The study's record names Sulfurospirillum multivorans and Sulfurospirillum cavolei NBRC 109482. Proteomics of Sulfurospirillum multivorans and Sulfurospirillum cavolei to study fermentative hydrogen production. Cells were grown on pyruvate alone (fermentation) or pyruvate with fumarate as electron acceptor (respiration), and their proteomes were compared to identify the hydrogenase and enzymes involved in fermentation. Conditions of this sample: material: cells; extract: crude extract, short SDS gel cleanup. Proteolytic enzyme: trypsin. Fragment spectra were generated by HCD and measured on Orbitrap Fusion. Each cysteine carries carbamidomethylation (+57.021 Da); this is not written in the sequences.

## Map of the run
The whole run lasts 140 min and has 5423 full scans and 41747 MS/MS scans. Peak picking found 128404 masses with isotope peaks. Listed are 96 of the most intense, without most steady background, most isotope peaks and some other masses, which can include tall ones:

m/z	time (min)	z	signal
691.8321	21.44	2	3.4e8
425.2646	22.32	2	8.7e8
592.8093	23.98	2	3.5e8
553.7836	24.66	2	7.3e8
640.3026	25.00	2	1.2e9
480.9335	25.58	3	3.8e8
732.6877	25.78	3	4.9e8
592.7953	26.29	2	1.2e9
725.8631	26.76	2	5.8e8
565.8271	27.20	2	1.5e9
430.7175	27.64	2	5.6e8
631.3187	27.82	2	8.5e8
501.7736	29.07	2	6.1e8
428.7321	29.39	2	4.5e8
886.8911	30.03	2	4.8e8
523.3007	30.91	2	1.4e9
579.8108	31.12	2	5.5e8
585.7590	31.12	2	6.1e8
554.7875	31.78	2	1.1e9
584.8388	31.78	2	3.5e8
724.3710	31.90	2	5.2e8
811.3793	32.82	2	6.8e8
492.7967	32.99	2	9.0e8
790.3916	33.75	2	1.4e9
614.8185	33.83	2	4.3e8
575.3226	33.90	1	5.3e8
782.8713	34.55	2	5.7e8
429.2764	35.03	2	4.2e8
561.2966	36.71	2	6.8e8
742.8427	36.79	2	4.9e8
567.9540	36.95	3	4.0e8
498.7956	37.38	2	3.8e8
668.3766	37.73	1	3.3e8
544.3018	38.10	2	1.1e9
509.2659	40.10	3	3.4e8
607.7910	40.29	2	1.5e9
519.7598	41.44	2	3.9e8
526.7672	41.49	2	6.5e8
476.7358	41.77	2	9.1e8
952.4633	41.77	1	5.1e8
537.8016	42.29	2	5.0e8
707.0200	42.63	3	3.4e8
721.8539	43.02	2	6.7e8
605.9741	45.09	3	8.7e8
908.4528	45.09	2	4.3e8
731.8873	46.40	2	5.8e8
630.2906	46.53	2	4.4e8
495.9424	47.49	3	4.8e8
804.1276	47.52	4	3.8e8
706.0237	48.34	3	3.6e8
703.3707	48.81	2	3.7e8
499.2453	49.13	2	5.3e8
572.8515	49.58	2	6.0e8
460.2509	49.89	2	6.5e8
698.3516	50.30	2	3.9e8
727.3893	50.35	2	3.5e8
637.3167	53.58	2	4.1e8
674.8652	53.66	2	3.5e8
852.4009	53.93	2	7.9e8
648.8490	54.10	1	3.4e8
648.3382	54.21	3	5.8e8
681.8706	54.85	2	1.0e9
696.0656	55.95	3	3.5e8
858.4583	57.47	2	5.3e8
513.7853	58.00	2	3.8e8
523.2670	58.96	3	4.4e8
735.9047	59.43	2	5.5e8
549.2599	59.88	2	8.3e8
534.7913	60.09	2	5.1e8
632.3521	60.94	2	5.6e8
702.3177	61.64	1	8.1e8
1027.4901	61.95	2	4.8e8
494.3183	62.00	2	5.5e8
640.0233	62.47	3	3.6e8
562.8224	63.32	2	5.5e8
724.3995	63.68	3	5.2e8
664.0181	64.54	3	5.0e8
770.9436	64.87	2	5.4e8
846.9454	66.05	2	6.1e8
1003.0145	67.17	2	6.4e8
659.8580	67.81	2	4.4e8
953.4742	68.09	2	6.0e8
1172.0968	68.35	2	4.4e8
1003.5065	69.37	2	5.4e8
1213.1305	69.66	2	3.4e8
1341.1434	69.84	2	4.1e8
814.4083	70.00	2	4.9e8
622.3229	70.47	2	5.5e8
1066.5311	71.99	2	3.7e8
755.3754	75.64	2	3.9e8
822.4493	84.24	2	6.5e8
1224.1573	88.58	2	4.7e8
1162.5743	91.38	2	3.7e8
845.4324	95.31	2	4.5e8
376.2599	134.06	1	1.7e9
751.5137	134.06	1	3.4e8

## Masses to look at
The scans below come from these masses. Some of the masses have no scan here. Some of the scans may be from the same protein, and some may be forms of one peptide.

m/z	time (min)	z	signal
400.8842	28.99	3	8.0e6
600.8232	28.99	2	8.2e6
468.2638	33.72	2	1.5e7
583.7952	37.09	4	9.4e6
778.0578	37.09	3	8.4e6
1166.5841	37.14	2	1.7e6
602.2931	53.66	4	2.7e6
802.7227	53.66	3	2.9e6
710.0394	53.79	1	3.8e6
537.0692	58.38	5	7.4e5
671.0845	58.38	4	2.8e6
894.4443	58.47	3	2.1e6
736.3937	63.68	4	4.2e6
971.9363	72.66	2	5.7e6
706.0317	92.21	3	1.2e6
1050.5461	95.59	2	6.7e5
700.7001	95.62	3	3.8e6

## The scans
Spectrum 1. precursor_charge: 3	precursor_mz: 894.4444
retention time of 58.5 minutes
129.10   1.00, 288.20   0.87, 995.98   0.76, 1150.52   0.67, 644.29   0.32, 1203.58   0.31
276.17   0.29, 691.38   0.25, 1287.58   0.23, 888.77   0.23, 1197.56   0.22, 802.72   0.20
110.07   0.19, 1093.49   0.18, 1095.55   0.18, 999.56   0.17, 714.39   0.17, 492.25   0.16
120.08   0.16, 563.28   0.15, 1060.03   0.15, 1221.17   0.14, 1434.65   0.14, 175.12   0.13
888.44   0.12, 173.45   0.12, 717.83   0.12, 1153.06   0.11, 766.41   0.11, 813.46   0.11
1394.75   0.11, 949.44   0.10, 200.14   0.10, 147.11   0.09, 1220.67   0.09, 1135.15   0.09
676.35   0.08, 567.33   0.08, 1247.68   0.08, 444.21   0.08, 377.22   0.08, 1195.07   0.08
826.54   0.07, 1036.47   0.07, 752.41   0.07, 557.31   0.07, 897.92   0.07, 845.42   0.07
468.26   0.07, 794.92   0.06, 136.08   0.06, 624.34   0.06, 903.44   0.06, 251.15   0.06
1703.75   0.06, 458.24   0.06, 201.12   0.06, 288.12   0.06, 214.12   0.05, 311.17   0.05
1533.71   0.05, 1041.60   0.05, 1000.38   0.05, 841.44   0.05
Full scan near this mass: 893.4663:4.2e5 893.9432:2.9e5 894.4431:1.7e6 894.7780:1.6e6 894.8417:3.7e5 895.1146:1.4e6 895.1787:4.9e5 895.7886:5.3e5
Best hit: FKTDAKPVNFVFHGGSGSELCDIR 99%
Assigned peaks:
- 175.12: y1 +R
- 288.20: y2 +I
- 676.35: y5 +LCD
- 949.44: y8 +GSE
- 1036.47: y9 +S
- 1093.49: y10 +G
- 1150.52: y11 +G
- 1287.58: y12 +H
- 644.29: y12 2+
- 1434.65: y13 +F
- 717.83: y13 2+
- 1533.71: y14 +V
- 897.92: y16 2+ +NF
- 995.98: y18 2+ +PV
- 1095.55: y20 2+ +AK
- 1153.06: y21 2+ +D
- 1203.58: y22 2+ +T
- 802.72: y22 3+
- 845.42: y23 3+ +K
- 276.17: b2 +FK
- 377.22: b3 +T
- 492.25: b4 +D
- 563.28: b5 +A
- 691.38: b6 +K
- 1247.68: b11
- 624.34: b11 2+
- 1394.75: b12 +F
- 766.41: b13 2+ +H
- 794.92: b14 2+ +G
- 1060.03: b20 2+
- 1197.56: b22 2+ +CD
- 1195.07: y22-NH3 2+
- 888.44: precursor-H2O 3+
- 888.77: precursor-NH3 3+
- 200.14: int AK
- 214.12: int VN
- 288.12: int TDA
- 311.17: int PVN
- 458.24: int PVNF
- 557.31: int PVNFV
- 110.07: Imm-H
- 120.08: Imm-F

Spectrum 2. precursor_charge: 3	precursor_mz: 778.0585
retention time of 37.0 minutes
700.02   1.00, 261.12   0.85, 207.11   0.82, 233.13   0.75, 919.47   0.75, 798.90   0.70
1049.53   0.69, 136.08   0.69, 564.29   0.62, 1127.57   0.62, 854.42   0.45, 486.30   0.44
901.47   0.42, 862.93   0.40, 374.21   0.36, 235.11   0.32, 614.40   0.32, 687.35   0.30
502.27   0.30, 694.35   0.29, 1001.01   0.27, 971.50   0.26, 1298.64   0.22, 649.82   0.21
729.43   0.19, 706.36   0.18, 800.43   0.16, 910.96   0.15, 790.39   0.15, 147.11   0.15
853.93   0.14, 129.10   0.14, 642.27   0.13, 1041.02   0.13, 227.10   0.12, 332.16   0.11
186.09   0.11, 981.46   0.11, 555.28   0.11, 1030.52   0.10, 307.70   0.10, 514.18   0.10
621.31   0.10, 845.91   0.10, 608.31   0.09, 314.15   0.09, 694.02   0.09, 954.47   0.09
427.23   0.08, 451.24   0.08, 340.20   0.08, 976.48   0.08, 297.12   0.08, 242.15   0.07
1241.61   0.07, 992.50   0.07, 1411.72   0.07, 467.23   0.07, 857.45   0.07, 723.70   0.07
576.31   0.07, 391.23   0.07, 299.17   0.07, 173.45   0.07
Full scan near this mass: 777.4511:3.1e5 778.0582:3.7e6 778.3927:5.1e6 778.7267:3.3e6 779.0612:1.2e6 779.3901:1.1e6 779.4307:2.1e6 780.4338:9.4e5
Best hit: YAPYLQGQIGNPEGDDKPNKK 99%
Assigned peaks:
- 147.11: y1 +K
- 486.30: y4 +PNK
- 614.40: y5 +K
- 307.70: y5 2+
- 729.43: y6 +D
- 901.47: y8 +GD
- 451.24: y8 2+
- 1030.52: y9 +E
- 1127.57: y10 +P
- 564.29: y10 2+
- 1241.61: y11 +N
- 621.31: y11 2+
- 1298.64: y12 +G
- 649.82: y12 2+
- 1411.72: y13 +I
- 706.36: y13 2+
- 798.90: y15 2+ +GQ
- 862.93: y16 2+ +Q
- 919.47: y17 2+ +L
- 1001.01: y18 2+ +Y
- 1049.53: y19 2+ +P
- 700.02: y19 3+
- 723.70: y20 3+ +A
- 235.11: b2 +YA
- 332.16: b3 +P
- 608.31: b5 +YL
- 129.10: y1-H2O
- 555.28: y10-H2O 2+
- 790.39: y15-NH3 2+
- 853.93: y16-H2O 2+
- 854.42: y16-NH3 2+
- 910.96: y17-NH3 2+
- 992.50: y18-NH3 2+
- 1041.02: y19-NH3 2+
- 207.11: a2
- 186.09: int QG
- 227.10: int PE
- 233.13: int PY-CO
- 242.15: int LQ
- 261.12: int PY
- 299.17: int LQG
- 314.15: int QGQ
- 340.20: int KPN
- 374.21: int PYL
- 427.23: int LQGQ
- 502.27: int PYLQ
- 514.18: int PEGDD
- 642.27: int PEGDDK
- 687.35: int PYLQGQ
- 136.08: Imm-Y

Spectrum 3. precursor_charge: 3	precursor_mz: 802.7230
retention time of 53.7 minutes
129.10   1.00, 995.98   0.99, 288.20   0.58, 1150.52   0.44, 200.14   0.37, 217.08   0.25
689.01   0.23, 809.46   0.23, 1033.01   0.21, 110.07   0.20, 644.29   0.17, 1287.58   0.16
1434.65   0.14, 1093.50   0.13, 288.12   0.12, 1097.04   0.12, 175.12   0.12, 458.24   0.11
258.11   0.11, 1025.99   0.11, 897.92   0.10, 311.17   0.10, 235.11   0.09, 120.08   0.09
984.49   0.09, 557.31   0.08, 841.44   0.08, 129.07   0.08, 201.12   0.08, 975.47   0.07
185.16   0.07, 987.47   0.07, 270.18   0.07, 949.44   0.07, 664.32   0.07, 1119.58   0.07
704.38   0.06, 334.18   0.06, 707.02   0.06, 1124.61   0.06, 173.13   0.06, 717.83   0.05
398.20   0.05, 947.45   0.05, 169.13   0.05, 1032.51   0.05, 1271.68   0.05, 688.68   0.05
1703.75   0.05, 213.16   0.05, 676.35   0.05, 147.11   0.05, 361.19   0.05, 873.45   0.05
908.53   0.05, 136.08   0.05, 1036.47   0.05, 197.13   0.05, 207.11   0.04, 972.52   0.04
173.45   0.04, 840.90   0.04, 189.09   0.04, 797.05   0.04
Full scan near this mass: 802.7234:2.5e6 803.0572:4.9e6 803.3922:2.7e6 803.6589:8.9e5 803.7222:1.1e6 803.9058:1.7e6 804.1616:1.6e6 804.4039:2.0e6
Compared with scan 1, this peptide measures about 275.16 Da lighter. The peaks in common include scan 1's y10, y11, y12, y12 2+, y13, y13 2+, y16 2+ and y18 2+. Shifted by that mass: that scan's b4 to 217.08 (b2 here), b5 to 288.12 (b3 here), b11 to 972.52 (b9 here), b12 to 1119.58 (b10 here).
Best hit: TDAKPVNFVFHGGSGSELCDIR 99%
Assigned peaks:
- 175.12: y1 +R
- 288.20: y2 +I
- 676.35: y5 +LCD
- 949.44: y8 +GSE
- 1036.47: y9 +S
- 1093.50: y10 +G
- 1150.52: y11 +G
- 1287.58: y12 +H
- 644.29: y12 2+
- 1434.65: y13 +F
- 717.83: y13 2+
- 840.90: y15 2+ +FV
- 897.92: y16 2+ +N
- 947.45: y17 2+ +V
- 995.98: y18 2+ +P
- 707.02: y19 3+ +K
- 217.08: b2 +TD
- 288.12: b3 +A
- 873.45: b8
- 972.52: b9 +V
- 1119.58: b10 +F
- 987.47: y18-NH3 2+
- 398.20: b4-H2O
- 189.09: a2
- 797.05: precursor-NH3 3+
- 169.13: int PV-CO
- 197.13: int PV
- 200.14: int AK
- 311.17: int PVN
- 361.19: int VNF
- 458.24: int PVNF
- 557.31: int PVNFV
- 704.38: int PVNFVF
- 110.07: Imm-H
- 120.08: Imm-F

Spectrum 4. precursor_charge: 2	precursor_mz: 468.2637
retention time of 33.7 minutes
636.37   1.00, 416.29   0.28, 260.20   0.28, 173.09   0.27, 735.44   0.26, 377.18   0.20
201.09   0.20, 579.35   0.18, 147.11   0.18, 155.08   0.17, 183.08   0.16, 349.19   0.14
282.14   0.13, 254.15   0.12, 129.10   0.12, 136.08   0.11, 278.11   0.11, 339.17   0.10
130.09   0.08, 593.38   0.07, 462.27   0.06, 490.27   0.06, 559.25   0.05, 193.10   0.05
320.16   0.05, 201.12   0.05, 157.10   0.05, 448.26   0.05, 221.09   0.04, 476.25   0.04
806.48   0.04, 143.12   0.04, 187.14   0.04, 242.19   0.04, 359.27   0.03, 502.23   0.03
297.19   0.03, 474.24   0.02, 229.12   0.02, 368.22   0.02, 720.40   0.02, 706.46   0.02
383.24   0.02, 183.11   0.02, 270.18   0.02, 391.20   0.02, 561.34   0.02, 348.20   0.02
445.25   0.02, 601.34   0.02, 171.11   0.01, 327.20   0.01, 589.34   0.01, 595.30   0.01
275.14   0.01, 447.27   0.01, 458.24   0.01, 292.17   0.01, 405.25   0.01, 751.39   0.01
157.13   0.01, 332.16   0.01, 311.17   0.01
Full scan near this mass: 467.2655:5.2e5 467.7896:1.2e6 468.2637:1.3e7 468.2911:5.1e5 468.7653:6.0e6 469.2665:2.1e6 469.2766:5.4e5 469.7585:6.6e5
Best hit: EAVGYGVIK 99%
Assigned peaks:
- 147.11: y1 +K
- 260.20: y2 +I
- 359.27: y3 +V
- 416.29: y4 +G
- 579.35: y5 +Y
- 636.37: y6 +G
- 735.44: y7 +V
- 368.22: y7 2+
- 806.48: y8 +A
- 201.09: b2 +EA
- 129.10: y1-H2O
- 130.09: y1-NH3
- 242.19: y2-H2O
- 183.08: b2-H2O
- 282.14: b3-H2O
- 339.17: b4-H2O
- 502.23: b5-H2O
- 559.25: b6-H2O
- 173.09: a2
- 143.12: int AV-CO
- 157.10: int VG
- 171.11: int AV
- 193.10: int GY-CO
- 221.09: int GY
- 270.18: int GVI
- 278.11: int GYG
- 320.16: int VGY
- 377.18: int VGYG
- 391.20: int AVGY
- 136.08: Imm-Y

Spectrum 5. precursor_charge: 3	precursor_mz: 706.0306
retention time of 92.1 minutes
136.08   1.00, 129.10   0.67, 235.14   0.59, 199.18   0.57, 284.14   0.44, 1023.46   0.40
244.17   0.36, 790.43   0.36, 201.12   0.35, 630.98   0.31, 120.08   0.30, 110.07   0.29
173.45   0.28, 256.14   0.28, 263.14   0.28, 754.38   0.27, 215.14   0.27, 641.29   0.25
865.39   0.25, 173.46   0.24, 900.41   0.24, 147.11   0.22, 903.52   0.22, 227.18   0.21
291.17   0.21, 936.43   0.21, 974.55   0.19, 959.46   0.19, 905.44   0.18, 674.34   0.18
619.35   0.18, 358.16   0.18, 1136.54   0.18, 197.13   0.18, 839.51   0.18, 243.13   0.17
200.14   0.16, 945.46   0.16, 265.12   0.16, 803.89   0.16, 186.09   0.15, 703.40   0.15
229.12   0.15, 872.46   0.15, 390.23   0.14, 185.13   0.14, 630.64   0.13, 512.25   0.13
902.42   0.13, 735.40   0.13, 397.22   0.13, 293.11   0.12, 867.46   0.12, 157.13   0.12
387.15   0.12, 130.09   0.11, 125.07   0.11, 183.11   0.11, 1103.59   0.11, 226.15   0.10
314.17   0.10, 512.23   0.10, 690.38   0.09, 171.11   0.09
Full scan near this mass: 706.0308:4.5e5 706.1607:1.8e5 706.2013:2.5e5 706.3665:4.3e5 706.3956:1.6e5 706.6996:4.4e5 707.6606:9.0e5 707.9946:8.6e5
Best hit: LLPWIDELLSASEM(ox)HFAK 99%
Assigned peaks:
- 147.11: y1 +K
- 183.11: y3 2+ +FA
- 865.39: y7
- 936.43: y8 +A
- 1023.46: y9 +S
- 512.23: y9 2+
- 1136.54: y10 +L
- 803.89: y14 2+
- 945.46: y16 2+ +PW
- 630.64: y16 3+
- 227.18: b2 +LL
- 867.46: b7
- 129.10: y1-H2O
- 130.09: y1-NH3
- 200.14: y2-H2O
- 201.12: y2-NH3
- 959.46: y9-CH4SO
- 199.18: a2
- 358.16: int IDE
- 397.22: int LPW
- 512.25: int PWID
- 641.29: int PWIDE
- 754.38: int PWIDEL
- 110.07: Imm-H
- 120.08: Imm-F

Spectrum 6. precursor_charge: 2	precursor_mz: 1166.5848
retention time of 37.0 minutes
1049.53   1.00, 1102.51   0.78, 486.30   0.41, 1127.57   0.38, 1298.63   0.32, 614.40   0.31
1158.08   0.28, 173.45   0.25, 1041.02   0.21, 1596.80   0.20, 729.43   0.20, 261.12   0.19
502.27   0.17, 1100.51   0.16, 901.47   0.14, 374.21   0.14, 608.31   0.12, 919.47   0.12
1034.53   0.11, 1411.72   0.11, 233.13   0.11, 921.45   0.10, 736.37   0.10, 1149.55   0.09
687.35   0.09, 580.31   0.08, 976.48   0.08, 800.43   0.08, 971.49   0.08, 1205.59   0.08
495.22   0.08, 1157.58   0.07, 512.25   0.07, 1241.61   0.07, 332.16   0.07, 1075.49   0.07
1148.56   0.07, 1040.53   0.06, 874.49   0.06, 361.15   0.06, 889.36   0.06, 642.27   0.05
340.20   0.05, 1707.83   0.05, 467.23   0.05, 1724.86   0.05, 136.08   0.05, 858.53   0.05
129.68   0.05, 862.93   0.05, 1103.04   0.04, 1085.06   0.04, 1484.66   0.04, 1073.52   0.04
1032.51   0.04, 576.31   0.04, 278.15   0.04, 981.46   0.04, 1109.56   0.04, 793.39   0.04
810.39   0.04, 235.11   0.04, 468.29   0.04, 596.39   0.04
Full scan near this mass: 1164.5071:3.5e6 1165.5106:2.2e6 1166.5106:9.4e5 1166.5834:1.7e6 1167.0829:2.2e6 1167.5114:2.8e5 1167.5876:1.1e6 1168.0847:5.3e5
Same neutral mass as scan 2, at another charge and at about the same time. Recurring here: scan 2's y8, y10, y11, y12, y13, y16 2+, y17 2+ and y19 2+.
Best hit: YAPYLQGQIGNPEGDDKPNKK 99%
Assigned peaks:
- 486.30: y4
- 614.40: y5 +K
- 729.43: y6 +D
- 901.47: y8 +GD
- 1127.57: y10 +PE
- 1241.61: y11 +N
- 1298.63: y12 +G
- 1411.72: y13 +I
- 1596.80: y15 +GQ
- 1724.86: y16 +Q
- 862.93: y16 2+
- 919.47: y17 2+ +L
- 1049.53: y19 2+ +PY
- 1085.06: y20 2+ +A
- 235.11: b2 +YA
- 332.16: b3 +P
- 495.22: b4 +Y
- 608.31: b5 +L
- 736.37: b6 +Q
- 793.39: b7 +G
- 921.45: b8 +Q
- 1034.53: b9 +I
- 1205.59: b11 +GN
- 468.29: y4-H2O
- 1109.56: y10-H2O
- 1707.83: y16-NH3
- 1040.53: y19-H2O 2+
- 1041.02: y19-NH3 2+
- 467.23: a4
- 580.31: a5
- 1157.58: precursor-H2O 2+
- 1158.08: precursor-NH3 2+
- 233.13: int PY-CO
- 261.12: int PY
- 340.20: int KPN
- 374.21: int PYL
- 502.27: int PYLQ
- 642.27: int PEGDDK
- 687.35: int PYLQGQ
- 136.08: Imm-Y

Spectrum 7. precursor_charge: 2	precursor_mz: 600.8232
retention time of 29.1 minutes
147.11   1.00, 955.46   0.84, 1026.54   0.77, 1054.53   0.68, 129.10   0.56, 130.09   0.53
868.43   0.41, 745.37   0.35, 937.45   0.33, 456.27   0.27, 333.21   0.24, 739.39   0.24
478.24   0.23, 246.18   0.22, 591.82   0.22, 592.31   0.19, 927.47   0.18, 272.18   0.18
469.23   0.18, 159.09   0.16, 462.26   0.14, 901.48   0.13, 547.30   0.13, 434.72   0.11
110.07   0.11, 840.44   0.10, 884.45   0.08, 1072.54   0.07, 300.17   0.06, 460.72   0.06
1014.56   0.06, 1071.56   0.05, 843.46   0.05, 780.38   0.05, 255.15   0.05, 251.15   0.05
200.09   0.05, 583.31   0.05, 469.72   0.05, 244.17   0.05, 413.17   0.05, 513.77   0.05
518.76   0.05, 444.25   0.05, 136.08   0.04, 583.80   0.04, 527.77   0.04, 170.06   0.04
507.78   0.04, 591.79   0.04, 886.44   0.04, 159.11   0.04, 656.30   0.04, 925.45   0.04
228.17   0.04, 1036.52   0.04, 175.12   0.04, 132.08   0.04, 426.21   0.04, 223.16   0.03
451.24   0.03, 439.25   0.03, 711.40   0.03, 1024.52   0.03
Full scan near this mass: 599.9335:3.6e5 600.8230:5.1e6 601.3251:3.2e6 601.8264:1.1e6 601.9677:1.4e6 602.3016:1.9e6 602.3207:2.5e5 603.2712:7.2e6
Best hit: WLRPGEESVK 99%
Assigned peaks:
- 147.11: y1 +K
- 246.18: y2 +V
- 333.21: y3 +S
- 462.26: y4 +E
- 745.37: y7 +PGE
- 901.48: y8 +R
- 451.24: y8 2+
- 1014.56: y9 +L
- 507.78: y9 2+
- 300.17: b2 +WL
- 456.27: b3 +R
- 739.39: b6 +PGE
- 868.43: b7 +E
- 434.72: b7 2+
- 955.46: b8 +S
- 478.24: b8 2+
- 1054.53: b9 +V
- 527.77: b9 2+
- 129.10: y1-H2O
- 130.09: y1-NH3
- 228.17: y2-H2O
- 444.25: y4-H2O
- 884.45: y8-NH3
- 439.25: b3-NH3
- 426.21: b7-NH3 2+
- 937.45: b8-H2O
- 469.23: b8-H2O 2+
- 469.72: b8-NH3 2+
- 1036.52: b9-H2O
- 518.76: b9-H2O 2+
- 272.18: a2
- 711.40: a6
- 840.44: a7
- 927.47: a8
- 1026.54: a9
- 591.82: precursor-H2O 2+
- 592.31: precursor-NH3 2+
- 413.17: int PGEE
- 159.09: Imm-W

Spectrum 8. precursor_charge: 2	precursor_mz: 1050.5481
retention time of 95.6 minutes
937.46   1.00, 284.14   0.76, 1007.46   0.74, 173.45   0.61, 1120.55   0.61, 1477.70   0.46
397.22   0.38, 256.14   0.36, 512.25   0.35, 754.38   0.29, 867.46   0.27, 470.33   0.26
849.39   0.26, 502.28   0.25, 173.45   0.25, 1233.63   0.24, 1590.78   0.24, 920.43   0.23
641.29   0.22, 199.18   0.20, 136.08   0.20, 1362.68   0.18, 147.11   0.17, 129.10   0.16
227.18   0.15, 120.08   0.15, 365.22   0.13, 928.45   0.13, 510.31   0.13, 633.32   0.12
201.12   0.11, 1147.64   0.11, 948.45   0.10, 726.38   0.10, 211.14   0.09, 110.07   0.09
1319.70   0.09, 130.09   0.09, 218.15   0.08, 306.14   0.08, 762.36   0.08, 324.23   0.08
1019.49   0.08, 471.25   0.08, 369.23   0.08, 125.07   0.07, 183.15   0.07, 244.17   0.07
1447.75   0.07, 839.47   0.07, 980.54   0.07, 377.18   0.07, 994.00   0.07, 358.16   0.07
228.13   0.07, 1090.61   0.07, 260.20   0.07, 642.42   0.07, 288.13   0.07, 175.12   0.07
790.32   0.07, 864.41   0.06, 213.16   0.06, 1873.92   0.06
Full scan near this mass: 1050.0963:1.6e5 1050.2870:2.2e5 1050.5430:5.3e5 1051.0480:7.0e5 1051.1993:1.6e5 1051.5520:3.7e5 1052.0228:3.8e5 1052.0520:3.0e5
Relative to scan 5, this peptide measures about 15.99 Da lighter. Shared peaks include scan 5's b2, b7 and y1. Moved by the same mass, divided by the ion's charge: scan 5's y7 to 849.39, y8 to 920.43, y9 to 1007.46, y10 to 1120.55, y16 2+ to 937.46.
Best hit: LLPWIDELLSASEMHFAK 99%
Assigned peaks:
- 147.11: y1 +K
- 218.15: y2 +A
- 365.22: y3 +F
- 502.28: y4 +H
- 633.32: y5 +M
- 762.36: y6 +E
- 849.39: y7 +S
- 920.43: y8 +A
- 1007.46: y9 +S
- 1120.55: y10 +L
- 1233.63: y11 +L
- 1362.68: y12 +E
- 1477.70: y13 +D
- 1590.78: y14 +I
- 1873.92: y16 +PW
- 937.46: y16 2+
- 994.00: y17 2+ +L
- 227.18: b2 +LL
- 324.23: b3 +P
- 510.31: b4 +W
- 867.46: b7 +IDE
- 980.54: b8 +L
- 129.10: y1-H2O
- 130.09: y1-NH3
- 201.12: y2-NH3
- 928.45: y16-H2O 2+
- 199.18: a2
- 839.47: a7
- 183.15: int LP-CO
- 211.14: int LP
- 256.14: int PW-CO
- 284.14: int PW
- 358.16: int IDE
- 397.22: int LPW
- 471.25: int IDEL
- 512.25: int PWID
- 641.29: int PWIDE
- 754.38: int PWIDEL
- 110.07: Imm-H
- 120.08: Imm-F

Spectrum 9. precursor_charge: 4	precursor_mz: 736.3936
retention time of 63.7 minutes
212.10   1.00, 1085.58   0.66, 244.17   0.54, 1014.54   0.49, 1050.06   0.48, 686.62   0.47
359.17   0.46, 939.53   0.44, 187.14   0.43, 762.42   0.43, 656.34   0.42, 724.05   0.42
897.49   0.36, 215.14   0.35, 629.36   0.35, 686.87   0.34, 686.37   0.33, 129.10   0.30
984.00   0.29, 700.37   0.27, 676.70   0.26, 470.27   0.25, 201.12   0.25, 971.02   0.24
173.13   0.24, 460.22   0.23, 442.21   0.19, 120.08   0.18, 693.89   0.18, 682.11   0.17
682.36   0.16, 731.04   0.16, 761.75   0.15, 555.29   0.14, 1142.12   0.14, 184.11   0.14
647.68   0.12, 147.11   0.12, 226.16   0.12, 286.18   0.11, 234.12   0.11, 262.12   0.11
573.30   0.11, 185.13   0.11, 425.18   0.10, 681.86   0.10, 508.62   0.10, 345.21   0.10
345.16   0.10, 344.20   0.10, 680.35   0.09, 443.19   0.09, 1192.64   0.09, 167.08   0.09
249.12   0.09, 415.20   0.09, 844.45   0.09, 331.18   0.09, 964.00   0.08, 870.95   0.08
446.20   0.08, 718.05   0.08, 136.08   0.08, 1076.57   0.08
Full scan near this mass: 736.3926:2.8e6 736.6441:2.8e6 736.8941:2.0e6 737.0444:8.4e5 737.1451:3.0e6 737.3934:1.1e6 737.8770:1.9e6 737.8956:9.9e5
Best hit: ISPNFTIAASFGNVHGVYKPGNVNLTPK 99%
Assigned peaks:
- 147.11: y1 +K
- 244.17: y2 +P
- 345.21: y3 +T
- 939.53: y9
- 470.27: y9 2+
- 693.89: y13 2+
- 762.42: y14 2+ +H
- 508.62: y14 3+
- 897.49: y17 2+ +GNV
- 971.02: y18 2+ +F
- 647.68: y18 3+
- 1014.54: y19 2+ +S
- 676.70: y19 3+
- 1050.06: y20 2+ +A
- 700.37: y20 3+
- 1085.58: y21 2+ +A
- 724.05: y21 3+
- 1142.12: y22 2+ +I
- 761.75: y22 3+
- 1192.64: y23 2+ +T
- 686.37: y26 4+ +PNF
- 201.12: b2 +IS
- 844.45: b8
- 129.10: y1-H2O
- 226.16: y2-H2O
- 1076.57: y21-H2O 2+
- 173.13: a2
- 184.11: int PN-CO
- 185.13: int IA
- 187.14: int TI-CO
- 212.10: int PN
- 215.14: int TI
- 234.12: int NF-CO
- 249.12: int FT
- 262.12: int NF
- 286.18: int TIA
- 359.17: int PNF
- 446.20: int SPNF
- 460.22: int PNFT
- 573.30: int PNFTI
- 120.08: Imm-F
- 136.08: Imm-Y
- 686.62: y26 4+ 13C
- 686.87: y26 4+ 13C2

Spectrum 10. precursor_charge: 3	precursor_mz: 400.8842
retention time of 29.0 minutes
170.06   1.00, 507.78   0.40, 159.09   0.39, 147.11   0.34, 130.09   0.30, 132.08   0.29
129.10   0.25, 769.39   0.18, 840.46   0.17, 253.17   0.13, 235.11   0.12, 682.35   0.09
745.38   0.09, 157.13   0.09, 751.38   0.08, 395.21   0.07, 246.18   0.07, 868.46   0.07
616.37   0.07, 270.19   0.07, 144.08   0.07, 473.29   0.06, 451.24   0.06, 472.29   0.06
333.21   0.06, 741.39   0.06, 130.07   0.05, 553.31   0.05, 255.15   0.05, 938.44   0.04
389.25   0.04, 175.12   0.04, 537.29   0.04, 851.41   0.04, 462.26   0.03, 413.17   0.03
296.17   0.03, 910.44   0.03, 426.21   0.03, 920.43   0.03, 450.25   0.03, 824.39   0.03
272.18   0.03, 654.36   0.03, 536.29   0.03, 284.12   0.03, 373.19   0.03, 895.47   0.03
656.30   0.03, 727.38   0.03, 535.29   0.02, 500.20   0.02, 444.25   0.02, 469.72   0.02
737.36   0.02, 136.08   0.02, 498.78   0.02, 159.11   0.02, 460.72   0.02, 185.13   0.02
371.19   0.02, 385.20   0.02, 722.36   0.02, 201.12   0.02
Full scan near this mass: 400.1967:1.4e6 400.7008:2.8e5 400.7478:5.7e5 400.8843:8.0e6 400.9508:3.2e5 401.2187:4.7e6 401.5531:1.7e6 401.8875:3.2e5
Same neutral mass as scan 7, at another charge and at about the same time. The peaks in common include that scan's y1, y2, y3, y4, y7, y8 2+ and y9 2+.
Best hit: WLRPGEESVK 99%
Assigned peaks:
- 147.11: y1 +K
- 246.18: y2 +V
- 333.21: y3 +S
- 462.26: y4 +E
- 745.38: y7 +PGE
- 373.19: y7 2+
- 451.24: y8 2+ +R
- 507.78: y9 2+ +L
- 129.10: y1-H2O
- 130.09: y1-NH3
- 444.25: y4-H2O
- 498.78: y9-H2O 2+
- 722.36: b6-NH3
- 851.41: b7-NH3
- 426.21: b7-NH3 2+
- 938.44: b8-NH3
- 469.72: b8-NH3 2+
- 272.18: a2
- 395.21: precursor-NH3 3+
- 284.12: int PGE
- 413.17: int PGEE
- 500.20: int PGEES
- 159.09: Imm-W

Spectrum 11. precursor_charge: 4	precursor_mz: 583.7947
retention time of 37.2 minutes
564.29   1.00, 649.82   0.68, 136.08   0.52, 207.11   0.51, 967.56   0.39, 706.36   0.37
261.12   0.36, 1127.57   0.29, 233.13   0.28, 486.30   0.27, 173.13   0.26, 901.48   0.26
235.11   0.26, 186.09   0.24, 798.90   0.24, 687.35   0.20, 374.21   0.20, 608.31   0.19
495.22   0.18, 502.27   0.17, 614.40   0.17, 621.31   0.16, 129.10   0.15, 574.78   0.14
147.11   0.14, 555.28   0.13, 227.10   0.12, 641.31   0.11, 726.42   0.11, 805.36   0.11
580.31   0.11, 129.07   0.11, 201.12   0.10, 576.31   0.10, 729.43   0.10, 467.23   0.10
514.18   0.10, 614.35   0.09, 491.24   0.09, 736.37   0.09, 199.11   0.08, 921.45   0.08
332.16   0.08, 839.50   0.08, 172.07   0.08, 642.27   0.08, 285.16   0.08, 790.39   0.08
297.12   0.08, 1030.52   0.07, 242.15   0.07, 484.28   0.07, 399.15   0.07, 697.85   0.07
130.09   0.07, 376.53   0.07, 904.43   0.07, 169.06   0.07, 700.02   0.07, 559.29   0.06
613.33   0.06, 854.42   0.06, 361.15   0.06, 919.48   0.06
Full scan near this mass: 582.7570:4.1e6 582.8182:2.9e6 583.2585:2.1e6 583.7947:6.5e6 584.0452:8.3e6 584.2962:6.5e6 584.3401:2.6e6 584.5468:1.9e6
Same neutral mass as scan 2, at another charge and at about the same time. Recurring here: scan 2's y10, y10 2+, y11 2+, y12 2+, y13 2+, y15 2+, y17 2+ and y19 3+.
Best hit: YAPYLQGQIGNPEGDDKPNKK 99%
Assigned peaks:
- 147.11: y1 +K
- 486.30: y4 +PNK
- 614.40: y5 +K
- 729.43: y6 +D
- 901.48: y8 +GD
- 1030.52: y9 +E
- 1127.57: y10 +P
- 564.29: y10 2+
- 376.53: y10 3+
- 621.31: y11 2+ +N
- 649.82: y12 2+ +G
- 706.36: y13 2+ +I
- 798.90: y15 2+ +GQ
- 919.48: y17 2+ +LQ
- 700.02: y19 3+ +PY
- 235.11: b2 +YA
- 332.16: b3 +P
- 495.22: b4 +Y
- 608.31: b5 +L
- 736.37: b6 +Q
- 921.45: b8 +GQ
- 129.10: y1-H2O
- 130.09: y1-NH3
- 555.28: y10-H2O 2+
- 641.31: y12-NH3 2+
- 697.85: y13-NH3 2+
- 790.39: y15-NH3 2+
- 854.42: y16-NH3 2+
- 904.43: b8-NH3
- 207.11: a2
- 467.23: a4
- 580.31: a5
- 172.07: int GN
- 186.09: int QG
- 199.11: int PE-CO
- 227.10: int PE
- 233.13: int PY-CO
- 242.15: int LQ
- 261.12: int PY
- 285.16: int IGN
- 374.21: int PYL
- 399.15: int PEGD
- 502.27: int PYLQ
- 514.18: int PEGDD
- 559.29: int PYLQG
- 642.27: int PEGDDK
- 687.35: int PYLQGQ
- 136.08: Imm-Y

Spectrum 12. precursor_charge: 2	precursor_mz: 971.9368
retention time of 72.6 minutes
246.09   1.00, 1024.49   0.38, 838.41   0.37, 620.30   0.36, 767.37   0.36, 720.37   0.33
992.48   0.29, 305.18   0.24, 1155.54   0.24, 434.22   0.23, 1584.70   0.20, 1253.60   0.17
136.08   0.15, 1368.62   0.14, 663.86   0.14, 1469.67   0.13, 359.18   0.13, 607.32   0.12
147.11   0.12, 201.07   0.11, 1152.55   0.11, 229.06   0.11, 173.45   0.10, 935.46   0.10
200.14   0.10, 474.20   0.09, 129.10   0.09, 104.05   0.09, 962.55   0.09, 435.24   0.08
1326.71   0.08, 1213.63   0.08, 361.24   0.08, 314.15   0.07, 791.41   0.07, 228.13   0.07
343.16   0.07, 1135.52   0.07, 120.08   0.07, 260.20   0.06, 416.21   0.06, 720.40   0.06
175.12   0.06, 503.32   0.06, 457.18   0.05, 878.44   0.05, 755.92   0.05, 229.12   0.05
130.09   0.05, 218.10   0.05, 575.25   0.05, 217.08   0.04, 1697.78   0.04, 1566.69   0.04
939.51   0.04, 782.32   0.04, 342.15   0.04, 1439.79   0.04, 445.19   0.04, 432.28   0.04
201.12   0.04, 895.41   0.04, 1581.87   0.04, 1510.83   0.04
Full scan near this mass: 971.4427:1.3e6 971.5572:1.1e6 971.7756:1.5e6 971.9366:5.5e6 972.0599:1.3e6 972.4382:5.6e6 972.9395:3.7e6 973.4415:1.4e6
Best hit: MNIDTDTQWAFWEGTK 99%
Assigned peaks:
- 147.11: y1 +K
- 305.18: y3 +GT
- 434.22: y4 +E
- 620.30: y5 +W
- 767.37: y6 +F
- 838.41: y7 +A
- 1024.49: y8 +W
- 1152.55: y9 +Q
- 1253.60: y10 +T
- 1368.62: y11 +D
- 1469.67: y12 +T
- 1584.70: y13 +D
- 1697.78: y14 +I
- 246.09: b2 +MN
- 359.18: b3 +I
- 474.20: b4 +D
- 575.25: b5 +T
- 129.10: y1-H2O
- 130.09: y1-NH3
- 416.21: y4-H2O
- 1135.52: y9-NH3
- 1566.69: y13-H2O
- 229.06: b2-NH3
- 342.15: b3-NH3
- 457.18: b4-NH3
- 218.10: a2
- 200.14: int NI-CO
- 201.12: int ID-CO
- 217.08: int DT
- 228.13: int NI
- 229.12: int ID
- 343.16: int NID
- 445.19: int IDTD
- 104.05: Imm-M
- 120.08: Imm-F
Likely also present: LFGDSMMIANATGCSSIYGGSAPSTPYR, charge 3, m/z 971.11; its peaks: y1 175.12, y3 435.24, y6 720.37, b7 782.32, y7 791.41, y8 878.44, b8 895.41, y9 935.46, y10 992.48, y11 1155.54

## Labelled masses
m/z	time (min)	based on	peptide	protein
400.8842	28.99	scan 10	WLRPGEESVK	fba
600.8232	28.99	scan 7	WLRPGEESVK	fba
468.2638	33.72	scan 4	EAVGYGVIK	fba
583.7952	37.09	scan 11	YAPYLQGQIGNPEGDDKPNKK	fba
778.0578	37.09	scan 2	YAPYLQGQIGNPEGDDKPNKK	fba
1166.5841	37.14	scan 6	YAPYLQGQIGNPEGDDKPNKK	fba
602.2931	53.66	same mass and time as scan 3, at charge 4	TDAKPVNFVFHGGSGSELCDIR	fba
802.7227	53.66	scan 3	TDAKPVNFVFHGGSGSELCDIR	fba
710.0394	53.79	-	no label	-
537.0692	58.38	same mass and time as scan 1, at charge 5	FKTDAKPVNFVFHGGSGSELCDIR	fba
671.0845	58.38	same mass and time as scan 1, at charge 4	FKTDAKPVNFVFHGGSGSELCDIR	fba
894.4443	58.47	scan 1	FKTDAKPVNFVFHGGSGSELCDIR	fba
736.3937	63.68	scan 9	ISPNFTIAASFGNVHGVYKPGNVNLTPK	fba
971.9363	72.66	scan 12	MNIDTDTQWAFWEGTK	fba
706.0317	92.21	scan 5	LLPWIDELLSASEM(ox)HFAK	fba
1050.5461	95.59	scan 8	LLPWIDELLSASEMHFAK	fba
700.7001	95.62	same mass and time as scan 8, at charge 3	LLPWIDELLSASEMHFAK	fba

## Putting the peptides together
- Scans 1, 2, 3, 4, 5, 6, 7, 8, 9, 10, 11 and 12: 8 peptides of Fructose-bisphosphate aldolase (fba, A0AA86ALR9). These scans cover residues 115-132, 212-239, 252-300, 306-326 and 333-342 of its 358 residues.